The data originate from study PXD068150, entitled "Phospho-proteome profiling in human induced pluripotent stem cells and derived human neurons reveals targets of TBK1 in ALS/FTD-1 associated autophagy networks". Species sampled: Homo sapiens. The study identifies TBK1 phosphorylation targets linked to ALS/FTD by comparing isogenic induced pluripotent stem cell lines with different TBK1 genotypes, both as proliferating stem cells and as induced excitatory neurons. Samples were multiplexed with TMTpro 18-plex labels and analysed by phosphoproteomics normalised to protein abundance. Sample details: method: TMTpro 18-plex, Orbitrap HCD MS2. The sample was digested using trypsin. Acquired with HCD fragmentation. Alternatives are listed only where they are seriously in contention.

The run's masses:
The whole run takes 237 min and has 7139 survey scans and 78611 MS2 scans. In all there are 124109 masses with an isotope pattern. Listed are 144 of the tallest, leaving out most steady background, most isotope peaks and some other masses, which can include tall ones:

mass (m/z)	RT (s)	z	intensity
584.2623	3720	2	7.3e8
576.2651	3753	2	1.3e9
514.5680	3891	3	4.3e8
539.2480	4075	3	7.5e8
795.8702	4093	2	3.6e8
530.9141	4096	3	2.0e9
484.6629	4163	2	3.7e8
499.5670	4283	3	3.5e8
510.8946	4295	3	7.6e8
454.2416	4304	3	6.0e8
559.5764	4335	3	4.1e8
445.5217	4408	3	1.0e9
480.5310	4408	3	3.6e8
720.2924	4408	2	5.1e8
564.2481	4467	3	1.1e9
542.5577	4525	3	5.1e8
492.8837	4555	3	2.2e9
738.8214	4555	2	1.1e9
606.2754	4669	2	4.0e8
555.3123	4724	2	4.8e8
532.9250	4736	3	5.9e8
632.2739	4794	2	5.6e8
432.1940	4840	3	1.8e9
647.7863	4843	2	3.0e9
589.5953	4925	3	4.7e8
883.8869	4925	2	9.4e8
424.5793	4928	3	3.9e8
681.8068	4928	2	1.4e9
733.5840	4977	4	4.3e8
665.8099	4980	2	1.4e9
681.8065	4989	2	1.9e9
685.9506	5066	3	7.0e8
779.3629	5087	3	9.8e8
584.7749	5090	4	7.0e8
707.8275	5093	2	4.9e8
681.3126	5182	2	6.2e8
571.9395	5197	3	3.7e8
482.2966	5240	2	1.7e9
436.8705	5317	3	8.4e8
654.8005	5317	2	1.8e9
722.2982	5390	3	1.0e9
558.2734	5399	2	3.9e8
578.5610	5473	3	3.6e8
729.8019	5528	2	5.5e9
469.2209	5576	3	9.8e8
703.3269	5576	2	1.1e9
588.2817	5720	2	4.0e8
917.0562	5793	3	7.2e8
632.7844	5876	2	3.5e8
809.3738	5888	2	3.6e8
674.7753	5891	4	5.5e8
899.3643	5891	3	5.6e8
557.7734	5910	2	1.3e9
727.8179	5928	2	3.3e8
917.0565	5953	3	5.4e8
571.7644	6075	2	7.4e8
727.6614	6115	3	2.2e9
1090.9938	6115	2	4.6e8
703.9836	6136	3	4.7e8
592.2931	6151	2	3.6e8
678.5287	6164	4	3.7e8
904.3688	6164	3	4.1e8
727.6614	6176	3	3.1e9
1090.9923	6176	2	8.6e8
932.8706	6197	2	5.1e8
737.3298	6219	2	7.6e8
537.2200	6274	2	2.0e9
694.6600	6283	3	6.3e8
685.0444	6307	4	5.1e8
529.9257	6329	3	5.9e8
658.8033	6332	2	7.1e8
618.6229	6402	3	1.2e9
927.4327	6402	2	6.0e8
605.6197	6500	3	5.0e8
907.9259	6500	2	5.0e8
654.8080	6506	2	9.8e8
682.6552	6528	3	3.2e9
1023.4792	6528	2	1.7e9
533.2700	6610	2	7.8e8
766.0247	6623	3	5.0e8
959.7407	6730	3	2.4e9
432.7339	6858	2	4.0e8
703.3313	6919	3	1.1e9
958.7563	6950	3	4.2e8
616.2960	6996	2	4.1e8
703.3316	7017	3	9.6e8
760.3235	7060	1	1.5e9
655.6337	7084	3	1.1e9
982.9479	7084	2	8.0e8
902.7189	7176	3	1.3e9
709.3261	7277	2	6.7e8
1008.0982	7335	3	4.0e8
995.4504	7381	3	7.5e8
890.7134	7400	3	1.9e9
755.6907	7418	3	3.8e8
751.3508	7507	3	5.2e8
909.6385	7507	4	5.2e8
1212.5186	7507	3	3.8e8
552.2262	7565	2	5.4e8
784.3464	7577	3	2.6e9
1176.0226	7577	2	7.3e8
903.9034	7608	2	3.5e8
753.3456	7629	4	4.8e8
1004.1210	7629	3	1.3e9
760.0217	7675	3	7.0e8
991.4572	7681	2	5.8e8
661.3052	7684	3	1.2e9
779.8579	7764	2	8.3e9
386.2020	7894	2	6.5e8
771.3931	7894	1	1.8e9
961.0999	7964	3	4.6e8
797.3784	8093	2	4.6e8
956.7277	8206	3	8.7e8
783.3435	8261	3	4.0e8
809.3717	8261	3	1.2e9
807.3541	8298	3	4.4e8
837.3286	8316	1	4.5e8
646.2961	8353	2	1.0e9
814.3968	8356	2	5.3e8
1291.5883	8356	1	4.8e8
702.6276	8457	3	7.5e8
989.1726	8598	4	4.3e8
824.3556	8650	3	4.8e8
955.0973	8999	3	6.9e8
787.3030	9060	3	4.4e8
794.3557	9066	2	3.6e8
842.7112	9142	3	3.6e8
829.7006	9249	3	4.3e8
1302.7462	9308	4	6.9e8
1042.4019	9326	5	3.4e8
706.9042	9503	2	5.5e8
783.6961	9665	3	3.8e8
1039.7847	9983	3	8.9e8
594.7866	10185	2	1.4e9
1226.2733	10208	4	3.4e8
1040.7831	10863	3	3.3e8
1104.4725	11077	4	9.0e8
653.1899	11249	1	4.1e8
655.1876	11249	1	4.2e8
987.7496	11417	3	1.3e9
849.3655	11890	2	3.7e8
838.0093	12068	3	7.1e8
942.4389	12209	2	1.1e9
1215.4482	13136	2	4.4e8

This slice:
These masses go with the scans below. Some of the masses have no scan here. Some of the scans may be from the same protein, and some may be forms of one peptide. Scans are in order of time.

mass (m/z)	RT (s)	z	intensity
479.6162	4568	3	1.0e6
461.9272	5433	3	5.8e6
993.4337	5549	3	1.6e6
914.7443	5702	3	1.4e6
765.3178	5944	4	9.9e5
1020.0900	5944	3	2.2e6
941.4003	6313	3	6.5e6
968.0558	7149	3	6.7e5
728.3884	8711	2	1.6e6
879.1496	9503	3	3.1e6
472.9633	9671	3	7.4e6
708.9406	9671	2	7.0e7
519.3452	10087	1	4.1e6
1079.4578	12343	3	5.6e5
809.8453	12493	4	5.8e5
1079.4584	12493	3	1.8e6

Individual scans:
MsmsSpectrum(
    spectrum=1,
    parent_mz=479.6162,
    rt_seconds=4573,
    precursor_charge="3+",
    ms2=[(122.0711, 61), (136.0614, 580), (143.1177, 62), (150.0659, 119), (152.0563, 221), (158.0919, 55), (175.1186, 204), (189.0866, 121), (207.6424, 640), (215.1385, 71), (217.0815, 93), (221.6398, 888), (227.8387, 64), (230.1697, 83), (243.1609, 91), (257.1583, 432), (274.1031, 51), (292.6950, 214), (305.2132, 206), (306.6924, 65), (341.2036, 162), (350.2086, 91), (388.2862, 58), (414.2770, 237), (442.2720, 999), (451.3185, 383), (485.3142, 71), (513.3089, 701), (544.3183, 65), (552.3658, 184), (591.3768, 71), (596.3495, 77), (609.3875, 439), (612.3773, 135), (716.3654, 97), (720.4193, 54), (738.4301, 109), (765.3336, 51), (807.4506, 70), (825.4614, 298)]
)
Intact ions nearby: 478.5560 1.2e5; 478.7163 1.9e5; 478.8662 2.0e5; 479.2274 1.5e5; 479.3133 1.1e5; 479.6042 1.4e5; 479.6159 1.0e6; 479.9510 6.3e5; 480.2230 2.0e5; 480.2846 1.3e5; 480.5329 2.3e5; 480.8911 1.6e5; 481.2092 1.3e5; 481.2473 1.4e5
Labelled peaks: 189.09 is internal SE-CO, 217.08 is internal SE, 221.64 is b1++, 257.16 is b2++, 274.10 is internal SEG, 305.21 is intact tag, 306.69 is b3++, 341.20 is b4-H2O++, 350.21 is b4++, 414.28 is a1, 442.27 is b1, 451.32 is y1, 485.31 is a2, 513.31 is b2, 552.37 is y2, 591.38 is y3-H2O, 609.39 is y3, 612.38 is b3, 720.42 is y4-H2O, 738.43 is y4, 807.45 is y5-H2O, 825.46 is y5
Candidate peptides:
1) [TMTpro]-HAVSEGTK[TMTpro] (confidence 99%)
Source protein: Histone H2B type 3-B (H2BC26, Q8N257) (or a close relative)

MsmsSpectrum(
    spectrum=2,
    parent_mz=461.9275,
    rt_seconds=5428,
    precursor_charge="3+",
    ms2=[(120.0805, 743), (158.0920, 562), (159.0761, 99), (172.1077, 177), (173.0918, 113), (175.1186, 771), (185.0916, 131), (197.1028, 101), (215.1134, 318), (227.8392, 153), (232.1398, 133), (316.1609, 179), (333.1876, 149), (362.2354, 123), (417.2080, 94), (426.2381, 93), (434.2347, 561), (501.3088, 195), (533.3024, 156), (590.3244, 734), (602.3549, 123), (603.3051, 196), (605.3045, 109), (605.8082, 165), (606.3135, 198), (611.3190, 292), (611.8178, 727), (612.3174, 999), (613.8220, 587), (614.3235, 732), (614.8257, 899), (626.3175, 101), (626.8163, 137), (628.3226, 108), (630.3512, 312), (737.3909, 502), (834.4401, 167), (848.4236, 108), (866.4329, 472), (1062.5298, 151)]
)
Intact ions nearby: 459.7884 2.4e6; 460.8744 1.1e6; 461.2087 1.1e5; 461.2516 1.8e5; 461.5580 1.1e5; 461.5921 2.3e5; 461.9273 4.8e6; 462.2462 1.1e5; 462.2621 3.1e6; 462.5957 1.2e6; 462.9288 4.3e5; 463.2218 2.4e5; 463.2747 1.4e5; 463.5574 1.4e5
Labelled peaks: 120.08 is immonium F, 158.09 is y1-NH3, 159.08 is internal TG, 175.12 is y1, 215.11 is y2-NH3, 232.14 is y2, 316.16 is y3-NH3, 333.19 is y3, 362.24 is b1, 417.21 is y4-NH3, 426.24 is b5++, 434.23 is y4, 501.31 is b2-NH3, 533.30 is y5, 590.32 is y6, 630.35 is b3-NH3, 737.39 is y7, 834.44 is b5-NH3, 848.42 is y8-H2O, 866.43 is y8
Candidate peptides:
1) [TMTpro]-GREFGVTTGR (confidence 99%)
Source protein: Adenylosuccinate synthetase isozyme 2 (ADSS2, P30520)

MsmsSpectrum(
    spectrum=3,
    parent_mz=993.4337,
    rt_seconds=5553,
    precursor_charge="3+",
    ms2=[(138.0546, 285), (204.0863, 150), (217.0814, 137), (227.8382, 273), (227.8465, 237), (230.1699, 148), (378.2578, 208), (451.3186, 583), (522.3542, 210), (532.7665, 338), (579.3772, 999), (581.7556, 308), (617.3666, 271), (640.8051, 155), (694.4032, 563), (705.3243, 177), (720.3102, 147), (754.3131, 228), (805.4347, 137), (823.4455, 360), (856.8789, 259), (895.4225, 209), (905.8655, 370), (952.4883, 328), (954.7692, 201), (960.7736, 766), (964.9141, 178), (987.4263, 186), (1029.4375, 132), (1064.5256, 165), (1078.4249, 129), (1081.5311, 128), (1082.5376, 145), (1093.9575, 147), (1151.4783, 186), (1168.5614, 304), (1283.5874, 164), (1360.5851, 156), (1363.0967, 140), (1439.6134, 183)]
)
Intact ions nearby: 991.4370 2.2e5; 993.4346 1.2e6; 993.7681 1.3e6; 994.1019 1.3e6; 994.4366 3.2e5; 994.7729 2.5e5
Labelled peaks: 217.08 is internal TD, 451.32 is y1, 522.35 is y2, 532.77 is b8-H3PO4++, 579.38 is y3, 581.76 is b8++, 617.37 is b3-H2O, 640.81 is b10-H3PO4++, 694.40 is y4, 705.32 is b11-H3PO4++, 754.31 is b11++, 805.43 is y5-H2O, 823.45 is y5, 856.88 is b14-H3PO4++, 905.87 is b14++, 952.49 is y6, 960.77 is precursor-H3PO4+++, 964.91 is b16-H3PO4++, 987.43 is precursor-H2O+++, 1029.44 is b17-H3PO4++, 1064.53 is b8-H3PO4, 1078.42 is b17++, 1081.53 is y7, 1082.54 is y7 13C, 1093.96 is b18-H3PO4++, 1151.48 is b19-H3PO4++, 1168.56 is y8, 1283.59 is y9
Candidate peptides:
1) [TMTpro]-RSSSGS[Phospho]TDSEESTDSEEEDGAK[TMTpro] (confidence 25%)
2) [TMTpro]-RSS[Phospho]SGSTDSEESTDSEEEDGAK[TMTpro] (confidence 25%)
3) [TMTpro]-RS[Phospho]SSGSTDSEESTDSEEEDGAK[TMTpro] (confidence 20%)
4) [TMTpro]-RSSS[Phospho]GSTDSEESTDSEEEDGAK[TMTpro] (confidence 15%)
Positional isomers that this scan does not fully resolve.
Source protein: Serine/threonine-protein phosphatase 6 regulatory subunit 3 (PPP6R3, Q5H9R7)

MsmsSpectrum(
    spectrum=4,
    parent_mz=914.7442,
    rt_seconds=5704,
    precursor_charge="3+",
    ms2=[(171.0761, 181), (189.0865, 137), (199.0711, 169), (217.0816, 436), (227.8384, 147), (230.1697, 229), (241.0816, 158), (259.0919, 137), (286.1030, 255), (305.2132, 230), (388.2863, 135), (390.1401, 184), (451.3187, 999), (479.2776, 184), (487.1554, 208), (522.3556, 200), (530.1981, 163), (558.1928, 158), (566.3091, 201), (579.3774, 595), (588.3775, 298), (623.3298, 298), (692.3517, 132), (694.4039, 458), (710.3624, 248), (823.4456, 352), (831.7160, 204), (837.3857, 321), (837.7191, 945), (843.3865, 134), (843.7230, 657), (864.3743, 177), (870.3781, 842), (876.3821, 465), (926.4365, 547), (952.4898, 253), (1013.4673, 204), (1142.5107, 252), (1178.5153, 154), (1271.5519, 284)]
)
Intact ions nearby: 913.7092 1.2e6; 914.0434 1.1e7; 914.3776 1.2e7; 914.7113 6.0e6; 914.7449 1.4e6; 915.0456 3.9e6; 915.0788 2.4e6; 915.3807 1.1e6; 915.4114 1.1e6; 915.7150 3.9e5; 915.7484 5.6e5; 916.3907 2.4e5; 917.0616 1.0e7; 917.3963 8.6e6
Labelled peaks: 171.08 is internal ST-H2O, 189.09 is internal ST, 199.07 is internal TD-H2O, 217.08 is internal TD, 241.08 is internal EE-H2O, 259.09 is internal EE, 305.21 is intact tag, 451.32 is y1, 479.28 is b2, 522.36 is y2, 566.31 is b3, 579.38 is y3, 623.33 is b4, 692.35 is b5-H2O, 694.40 is y4, 710.36 is b5, 823.45 is y5, 926.44 is b7, 952.49 is y6, 1013.47 is b8, 1142.51 is b9, 1271.55 is b10
Candidate peptides:
1) [TMTpro]-SSSGSTDSEESTDSEEEDGAK[TMTpro] (confidence 99%)
Source protein: Serine/threonine-protein phosphatase 6 regulatory subunit 3 (PPP6R3, Q5H9R7)

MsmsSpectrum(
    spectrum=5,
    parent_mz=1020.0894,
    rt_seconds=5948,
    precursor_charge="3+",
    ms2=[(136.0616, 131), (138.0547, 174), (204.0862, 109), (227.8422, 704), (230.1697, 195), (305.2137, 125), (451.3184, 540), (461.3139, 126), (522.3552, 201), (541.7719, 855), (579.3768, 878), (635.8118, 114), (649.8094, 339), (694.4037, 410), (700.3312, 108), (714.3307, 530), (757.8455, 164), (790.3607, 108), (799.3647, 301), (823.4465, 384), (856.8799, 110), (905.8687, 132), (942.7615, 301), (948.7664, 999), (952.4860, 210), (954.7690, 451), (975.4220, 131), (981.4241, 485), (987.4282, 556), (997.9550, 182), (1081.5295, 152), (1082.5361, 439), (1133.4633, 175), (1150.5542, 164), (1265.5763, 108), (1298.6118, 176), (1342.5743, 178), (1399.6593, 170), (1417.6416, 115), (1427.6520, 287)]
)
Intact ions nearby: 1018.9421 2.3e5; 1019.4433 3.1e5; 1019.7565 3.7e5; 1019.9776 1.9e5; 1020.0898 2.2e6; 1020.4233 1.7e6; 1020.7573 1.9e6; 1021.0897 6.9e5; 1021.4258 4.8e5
Against scan 4, the neutral mass is about 316.04 Da heavier. Shared peaks include scan 4's y1, y2, y3, y4, y5 and y6.
Labelled peaks: 305.21 is intact tag, 451.32 is y1, 461.31 is b1, 522.36 is y2, 541.77 is b8++, 579.38 is y3, 649.81 is b10++, 694.40 is y4, 714.33 is b11++, 757.85 is b12++, 799.36 is b13-H3PO4++, 823.45 is y5, 856.88 is b14-H3PO4++, 905.87 is b14++, 952.49 is y6, 987.43 is precursor-H3PO4+++, 1081.53 is y7, 1082.54 is b8, 1150.55 is y8-H3PO4, 1265.58 is y9-H3PO4, 1298.61 is b10, 1399.66 is a11, 1427.65 is b11
Candidate peptides:
1) [TMTpro]-RSSSGSTDSEEST[Phospho]DS[Phospho]EEEDGAK[TMTpro] (confidence 90%)
2) [TMTpro]-RSSSGSTDSEES[Phospho]TDS[Phospho]EEEDGAK[TMTpro] (confidence 10%)
Positional isomers that this scan does not fully resolve.
Source protein: Serine/threonine-protein phosphatase 6 regulatory subunit 3 (PPP6R3, Q5H9R7)

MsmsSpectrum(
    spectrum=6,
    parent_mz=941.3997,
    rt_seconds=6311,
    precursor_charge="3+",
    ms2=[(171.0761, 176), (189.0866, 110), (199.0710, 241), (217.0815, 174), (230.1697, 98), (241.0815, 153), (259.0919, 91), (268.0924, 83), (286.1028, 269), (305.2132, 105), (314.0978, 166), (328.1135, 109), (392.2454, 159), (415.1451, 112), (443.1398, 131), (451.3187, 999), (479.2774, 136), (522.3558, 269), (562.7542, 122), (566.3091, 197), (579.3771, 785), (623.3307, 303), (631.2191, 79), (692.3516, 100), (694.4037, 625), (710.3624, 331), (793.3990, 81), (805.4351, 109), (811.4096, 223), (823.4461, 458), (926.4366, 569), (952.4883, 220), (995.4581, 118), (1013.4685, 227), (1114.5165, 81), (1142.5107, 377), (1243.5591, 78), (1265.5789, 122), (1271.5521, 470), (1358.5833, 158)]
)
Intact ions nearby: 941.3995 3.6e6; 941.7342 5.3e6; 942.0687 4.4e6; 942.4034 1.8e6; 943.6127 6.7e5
Against scan 4, this peptide measures about 79.97 Da heavier. Recurring here: scan 4's b9, b10, y1, y2, y3, y4, y5 and y6.
Labelled peaks: 171.08 is internal ST-H2O, 189.09 is internal ST, 199.07 is internal TD-H2O, 217.08 is internal TD, 241.08 is internal EE-H2O, 259.09 is internal EE, 305.21 is intact tag, 392.25 is b1, 451.32 is y1, 479.28 is b2, 522.36 is y2, 566.31 is b3, 579.38 is y3, 623.33 is b4, 692.35 is b5-H2O, 694.40 is y4, 710.36 is b5, 793.40 is b6-H2O, 805.44 is y5-H2O, 811.41 is b6, 823.45 is y5, 926.44 is b7, 952.49 is y6, 995.46 is b8-H2O, 1013.47 is b8, 1114.52 is a9, 1142.51 is b9, 1243.56 is a10, 1265.58 is y9-H3PO4, 1271.55 is b10, 1358.58 is b11
Candidate peptides:
1) [TMTpro]-SSSGSTDSEESTDS[Phospho]EEEDGAK[TMTpro] (confidence 90%)
2) [TMTpro]-SSSGSTDSEEST[Phospho]DSEEEDGAK[TMTpro] (confidence 5%)
Positional isomers that this scan does not fully resolve.
Source protein: Serine/threonine-protein phosphatase 6 regulatory subunit 3 (PPP6R3, Q5H9R7)

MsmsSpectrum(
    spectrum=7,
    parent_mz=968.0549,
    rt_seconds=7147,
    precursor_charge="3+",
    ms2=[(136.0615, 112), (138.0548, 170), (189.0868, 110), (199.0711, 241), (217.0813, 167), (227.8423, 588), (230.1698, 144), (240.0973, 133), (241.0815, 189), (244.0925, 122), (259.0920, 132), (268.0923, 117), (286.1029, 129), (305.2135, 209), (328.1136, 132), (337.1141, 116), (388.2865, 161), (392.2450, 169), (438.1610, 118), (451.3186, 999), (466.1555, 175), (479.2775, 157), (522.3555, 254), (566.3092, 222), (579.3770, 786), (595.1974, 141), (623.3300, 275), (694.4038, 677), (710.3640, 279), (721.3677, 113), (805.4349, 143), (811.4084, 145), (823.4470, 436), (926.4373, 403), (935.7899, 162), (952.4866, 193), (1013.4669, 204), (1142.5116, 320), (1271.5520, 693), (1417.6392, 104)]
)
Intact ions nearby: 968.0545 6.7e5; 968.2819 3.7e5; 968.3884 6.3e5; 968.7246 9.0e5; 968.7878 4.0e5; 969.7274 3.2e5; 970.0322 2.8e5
Compared with scan 6, the neutral mass is about 79.97 Da heavier. The peaks in common include scan 6's b9, b10, y1, y2, y3, y4, y5 and y6.
Labelled peaks: 189.09 is internal ST, 199.07 is internal TD-H2O, 217.08 is internal TD, 241.08 is internal EE-H2O, 244.09 is internal DGA, 259.09 is internal EE, 305.21 is intact tag, 392.25 is b1, 451.32 is y1, 479.28 is b2, 522.36 is y2, 566.31 is b3, 579.38 is y3, 623.33 is b4, 694.40 is y4, 710.36 is b5, 805.43 is y5-H2O, 811.41 is b6, 823.45 is y5, 926.44 is b7, 952.49 is y6, 1013.47 is b8, 1142.51 is b9, 1271.55 is b10
Candidate peptides:
1) [TMTpro]-SSSGSTDSEEST[Phospho]DS[Phospho]EEEDGAK[TMTpro] (confidence 55%)
2) [TMTpro]-SSSGSTDSEES[Phospho]TDS[Phospho]EEEDGAK[TMTpro] (confidence 25%)
3) [TMTpro]-SSSGSTDSEES[Phospho]T[Phospho]DSEEEDGAK[TMTpro] (confidence 15%)
Positional isomers that this scan does not fully resolve.
Source protein: Serine/threonine-protein phosphatase 6 regulatory subunit 3 (PPP6R3, Q5H9R7)

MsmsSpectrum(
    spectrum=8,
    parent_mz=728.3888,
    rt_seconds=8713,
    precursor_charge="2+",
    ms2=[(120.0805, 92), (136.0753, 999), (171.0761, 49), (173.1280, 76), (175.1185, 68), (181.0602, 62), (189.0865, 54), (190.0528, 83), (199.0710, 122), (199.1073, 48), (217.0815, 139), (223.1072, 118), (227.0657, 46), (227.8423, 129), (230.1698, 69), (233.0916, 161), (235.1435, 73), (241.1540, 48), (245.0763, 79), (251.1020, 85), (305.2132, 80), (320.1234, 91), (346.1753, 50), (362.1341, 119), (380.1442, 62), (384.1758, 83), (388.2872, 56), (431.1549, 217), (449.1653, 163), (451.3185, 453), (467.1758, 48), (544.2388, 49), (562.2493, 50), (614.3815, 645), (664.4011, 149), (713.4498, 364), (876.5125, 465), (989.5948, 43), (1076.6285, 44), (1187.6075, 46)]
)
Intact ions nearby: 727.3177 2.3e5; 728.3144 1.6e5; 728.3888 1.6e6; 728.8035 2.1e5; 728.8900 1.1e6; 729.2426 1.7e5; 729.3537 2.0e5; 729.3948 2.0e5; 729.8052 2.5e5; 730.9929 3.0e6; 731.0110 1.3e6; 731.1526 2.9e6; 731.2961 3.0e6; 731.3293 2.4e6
Labelled peaks: 136.08 is immonium Y, 189.09 is a2, 199.07 is b2-H2O, 217.08 is b2, 223.11 is internal SY-CO, 233.09 is internal SY-H2O, 251.10 is internal SY, 305.21 is intact tag, 362.13 is b3-H2O, 380.14 is b3, 449.17 is b4-H2O, 451.32 is y1, 467.18 is b4, 562.25 is b5-H2O, 614.38 is y2, 713.45 is y3, 876.51 is y4, 989.59 is y5, 1076.63 is y6
Candidate peptides:
1) ESYSIYVYK[TMTpro] (confidence 99%)
Source protein: Histone H2B type 3-B (H2BC26, Q8N257) (or a close relative)

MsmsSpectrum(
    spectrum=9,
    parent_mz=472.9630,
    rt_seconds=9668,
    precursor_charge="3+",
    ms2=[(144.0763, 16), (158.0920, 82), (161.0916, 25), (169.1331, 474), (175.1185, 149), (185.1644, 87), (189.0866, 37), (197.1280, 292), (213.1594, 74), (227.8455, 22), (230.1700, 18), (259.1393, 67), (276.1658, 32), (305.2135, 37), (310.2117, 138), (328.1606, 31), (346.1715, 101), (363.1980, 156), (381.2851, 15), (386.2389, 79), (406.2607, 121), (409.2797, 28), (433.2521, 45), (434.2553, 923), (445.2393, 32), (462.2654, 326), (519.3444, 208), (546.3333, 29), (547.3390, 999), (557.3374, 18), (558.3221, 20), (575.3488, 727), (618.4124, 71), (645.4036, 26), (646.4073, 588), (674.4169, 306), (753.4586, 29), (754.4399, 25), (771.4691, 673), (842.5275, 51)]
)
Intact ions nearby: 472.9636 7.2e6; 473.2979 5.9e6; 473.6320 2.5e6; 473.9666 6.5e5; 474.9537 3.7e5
Labelled peaks: 158.09 is y1-NH3, 161.09 is internal ST-CO, 169.13 is internal VP-CO, 175.12 is y1, 185.16 is internal IV-CO, 189.09 is internal ST, 197.13 is internal VP, 213.16 is internal IV, 259.14 is y2-NH3, 276.17 is y2, 305.21 is intact tag, 310.21 is internal IVP, 346.17 is y3-NH3, 363.20 is y3, 386.24 is y7++, 406.26 is a1, 409.28 is internal IVPV, 434.26 is b1, 445.24 is y4-NH3, 462.27 is y4, 519.34 is a2, 547.34 is b2, 557.34 is y5-H2O, 558.32 is y5-NH3, 575.35 is y5, 618.41 is a3, 646.41 is b3, 674.42 is y6, 753.46 is y7-H2O, 754.44 is y7-NH3, 771.47 is y7, 842.53 is b5
Candidate peptides:
1) [TMTpro]-EIVPVLVSTR (confidence 99%)
Source protein: Acetyl-CoA acetyltransferase, cytosolic (ACAT2, Q9BWD1)

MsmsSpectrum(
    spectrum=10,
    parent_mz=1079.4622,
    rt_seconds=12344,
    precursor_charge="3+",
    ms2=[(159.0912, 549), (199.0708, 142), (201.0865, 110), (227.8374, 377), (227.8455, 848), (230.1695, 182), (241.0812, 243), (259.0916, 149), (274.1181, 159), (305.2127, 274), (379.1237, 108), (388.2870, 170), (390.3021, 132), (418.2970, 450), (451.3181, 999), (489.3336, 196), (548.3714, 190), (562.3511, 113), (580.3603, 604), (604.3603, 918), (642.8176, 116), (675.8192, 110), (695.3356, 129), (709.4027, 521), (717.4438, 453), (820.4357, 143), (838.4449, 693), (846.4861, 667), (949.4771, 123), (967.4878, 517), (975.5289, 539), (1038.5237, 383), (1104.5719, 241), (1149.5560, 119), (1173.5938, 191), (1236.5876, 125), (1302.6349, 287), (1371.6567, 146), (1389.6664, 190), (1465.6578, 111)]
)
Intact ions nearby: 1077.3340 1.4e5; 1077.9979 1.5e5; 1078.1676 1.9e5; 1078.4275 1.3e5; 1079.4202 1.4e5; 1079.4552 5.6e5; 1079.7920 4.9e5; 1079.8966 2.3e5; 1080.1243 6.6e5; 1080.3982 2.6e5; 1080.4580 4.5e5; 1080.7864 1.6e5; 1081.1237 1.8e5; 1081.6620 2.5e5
Labelled peaks: 159.09 is immonium W, 201.09 is internal EA, 241.08 is internal EE-H2O, 259.09 is internal EE, 274.12 is internal SW, 305.21 is intact tag, 390.30 is a1, 418.30 is b1, 451.32 is y1, 489.33 is b2, 562.35 is y2-H2O, 580.36 is y2, 604.36 is b3, 675.82 is y9-H3PO4++, 709.40 is y3, 717.44 is b4, 820.44 is y4-H2O, 838.44 is y4, 846.49 is b5, 949.48 is y5-H2O, 967.49 is y5, 975.53 is b6, 1038.52 is y6, 1104.57 is b7, 1149.56 is y7-H2O, 1173.59 is b8-H3PO4, 1236.59 is y8-H3PO4, 1302.63 is b9-H3PO4, 1389.67 is b10-H3PO4, 1465.66 is y10-H3PO4
Candidate peptides:
1) [TMTpro]-LADLEEES[Phospho]ESWDNS[Phospho]EAEEEEK[TMTpro] (confidence 85%)
2) [TMTpro]-LADLEEESES[Phospho]WDNS[Phospho]EAEEEEK[TMTpro] (confidence 15%)
Positional isomers that this scan does not fully resolve.
Source protein: Folliculin (FLCN, Q8NFG4)

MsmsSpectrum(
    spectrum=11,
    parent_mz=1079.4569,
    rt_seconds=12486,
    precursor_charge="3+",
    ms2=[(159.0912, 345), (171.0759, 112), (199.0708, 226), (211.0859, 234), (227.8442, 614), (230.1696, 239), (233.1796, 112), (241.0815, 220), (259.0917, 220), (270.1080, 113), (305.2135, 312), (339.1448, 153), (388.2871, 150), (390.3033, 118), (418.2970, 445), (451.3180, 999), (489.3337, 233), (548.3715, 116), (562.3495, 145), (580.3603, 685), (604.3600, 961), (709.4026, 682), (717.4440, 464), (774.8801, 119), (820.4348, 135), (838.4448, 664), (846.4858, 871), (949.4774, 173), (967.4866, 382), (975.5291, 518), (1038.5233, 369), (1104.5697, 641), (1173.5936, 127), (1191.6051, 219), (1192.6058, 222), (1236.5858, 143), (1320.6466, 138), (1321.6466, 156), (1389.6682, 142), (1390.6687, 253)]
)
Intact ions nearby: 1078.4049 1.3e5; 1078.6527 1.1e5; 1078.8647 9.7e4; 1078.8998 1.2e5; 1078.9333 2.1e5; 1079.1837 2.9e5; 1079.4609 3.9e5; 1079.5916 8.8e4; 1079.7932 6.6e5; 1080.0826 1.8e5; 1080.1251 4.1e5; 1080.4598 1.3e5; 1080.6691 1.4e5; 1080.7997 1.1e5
The same precursor as scan 10, but 2 min later. A modification may sit on another residue here, which would move the fragments between the two sites. The peaks in common include that scan's b6, b7, y1, y2, y3, y4, y5 and y6.
Labelled peaks: 159.09 is immonium W, 241.08 is internal EE-H2O, 259.09 is internal EE, 305.21 is intact tag, 390.30 is a1, 418.30 is b1, 451.32 is y1, 489.33 is b2, 562.35 is y2-H2O, 580.36 is y2, 604.36 is b3, 709.40 is y3, 717.44 is b4, 820.43 is y4-H2O, 838.44 is y4, 846.49 is b5, 949.48 is y5-H2O, 967.49 is y5, 975.53 is b6, 1038.52 is y6, 1104.57 is b7, 1173.59 is b8-H2O, 1191.61 is b8, 1192.61 is b8 13C, 1236.59 is y8-H3PO4, 1320.65 is b9, 1321.65 is b9 13C, 1389.67 is b10-H3PO4
Candidate peptides:
1) [TMTpro]-LADLEEESES[Phospho]WDNS[Phospho]EAEEEEK[TMTpro] (confidence 99%)
Source protein: Folliculin (FLCN, Q8NFG4)

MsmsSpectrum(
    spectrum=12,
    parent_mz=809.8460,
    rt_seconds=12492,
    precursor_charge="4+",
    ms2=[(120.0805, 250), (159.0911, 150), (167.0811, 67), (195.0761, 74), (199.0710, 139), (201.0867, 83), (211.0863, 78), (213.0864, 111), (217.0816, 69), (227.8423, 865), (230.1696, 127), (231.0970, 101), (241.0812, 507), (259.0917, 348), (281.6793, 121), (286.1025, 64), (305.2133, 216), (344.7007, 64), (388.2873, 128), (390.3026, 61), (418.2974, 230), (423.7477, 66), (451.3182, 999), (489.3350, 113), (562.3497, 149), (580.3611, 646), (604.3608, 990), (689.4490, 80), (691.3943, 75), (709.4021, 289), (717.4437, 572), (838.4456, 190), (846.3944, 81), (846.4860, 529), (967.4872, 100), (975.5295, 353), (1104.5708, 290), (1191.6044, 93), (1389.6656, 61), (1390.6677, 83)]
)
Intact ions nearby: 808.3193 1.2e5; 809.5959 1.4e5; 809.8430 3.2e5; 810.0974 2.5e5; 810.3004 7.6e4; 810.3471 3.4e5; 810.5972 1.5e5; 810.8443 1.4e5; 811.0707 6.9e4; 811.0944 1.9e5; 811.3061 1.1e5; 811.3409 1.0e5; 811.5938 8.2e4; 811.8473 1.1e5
The same neutral mass as scan 11, in a different charge state and at about the same time. The peaks in common include scan 11's b6, b7, b8, y1, y2, y3, y4 and y5.
Labelled peaks: 159.09 is immonium W, 199.07 is internal ES-H2O, 201.09 is internal EA, 217.08 is internal ES, 231.10 is internal EE-CO, 241.08 is internal EE-H2O, 259.09 is internal EE, 281.68 is y2-H2O++, 305.21 is intact tag, 390.30 is a1, 418.30 is b1, 451.32 is y1, 489.34 is b2, 562.35 is y2-H2O, 580.36 is y2, 604.36 is b3, 689.45 is a4, 691.39 is y3-H2O, 709.40 is y3, 717.44 is b4, 838.45 is y4, 846.49 is b5, 967.49 is y5, 975.53 is b6, 1104.57 is b7, 1191.60 is b8, 1389.67 is b10-H3PO4, 1390.67 is b10-H3PO4 13C
Candidate peptides:
1) [TMTpro]-LADLEEESES[Phospho]WDNS[Phospho]EAEEEEK[TMTpro] (confidence 90%)
2) [TMTpro]-LADLEEES[Phospho]ESWDNS[Phospho]EAEEEEK[TMTpro] (confidence 5%)
Positional isomers that this scan does not fully resolve.
Source protein: Folliculin (FLCN, Q8NFG4)

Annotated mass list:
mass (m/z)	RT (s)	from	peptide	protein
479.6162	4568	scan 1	[TMTpro]-HAVSEGTK[TMTpro]	H2BC26 (or a close relative)
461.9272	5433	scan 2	[TMTpro]-GREFGVTTGR	ADSS2
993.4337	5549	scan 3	[TMTpro]-RSSSGS[Phospho]TDSEESTDSEEEDGAK[TMTpro] (site uncertain)	PPP6R3
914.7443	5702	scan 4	[TMTpro]-SSSGSTDSEESTDSEEEDGAK[TMTpro]	PPP6R3
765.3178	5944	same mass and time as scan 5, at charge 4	[TMTpro]-RSSSGSTDSEEST[Phospho]DS[Phospho]EEEDGAK[TMTpro] (site uncertain)	PPP6R3
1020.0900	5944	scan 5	[TMTpro]-RSSSGSTDSEEST[Phospho]DS[Phospho]EEEDGAK[TMTpro] (site uncertain)	PPP6R3
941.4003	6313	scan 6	[TMTpro]-SSSGSTDSEESTDS[Phospho]EEEDGAK[TMTpro] (site uncertain)	PPP6R3
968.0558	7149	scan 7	[TMTpro]-SSSGSTDSEEST[Phospho]DS[Phospho]EEEDGAK[TMTpro] (site uncertain)	PPP6R3
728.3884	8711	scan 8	ESYSIYVYK[TMTpro]	H2BC26 (or a close relative)
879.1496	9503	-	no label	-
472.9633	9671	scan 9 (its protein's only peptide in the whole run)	[TMTpro]-EIVPVLVSTR	ACAT2 (rests on one peptide)
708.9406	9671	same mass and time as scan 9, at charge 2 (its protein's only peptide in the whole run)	[TMTpro]-EIVPVLVSTR	ACAT2 (rests on one peptide)
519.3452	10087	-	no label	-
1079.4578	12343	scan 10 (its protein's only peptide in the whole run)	[TMTpro]-LADLEEES[Phospho]ESWDNS[Phospho]EAEEEEK[TMTpro] (site uncertain)	FLCN (rests on one peptide)
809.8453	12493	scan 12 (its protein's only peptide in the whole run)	[TMTpro]-LADLEEESES[Phospho]WDNS[Phospho]EAEEEEK[TMTpro] (site uncertain)	FLCN (rests on one peptide)
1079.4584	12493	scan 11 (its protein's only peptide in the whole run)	[TMTpro]-LADLEEESES[Phospho]WDNS[Phospho]EAEEEEK[TMTpro]	FLCN (rests on one peptide)

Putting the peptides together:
- Scans 1 and 8: 2 peptides of Histone H2B type 3-B (H2BC26, Q8N257). These scans cover residues 36-44 and 110-117 of its 126 residues. Each could also come from a close relative.
- Scans 3, 4, 5, 6 and 7: 2 peptides of Serine/threonine-protein phosphatase 6 regulatory subunit 3 (PPP6R3, Q5H9R7). These scans cover residues 637-658 of its 873 residues.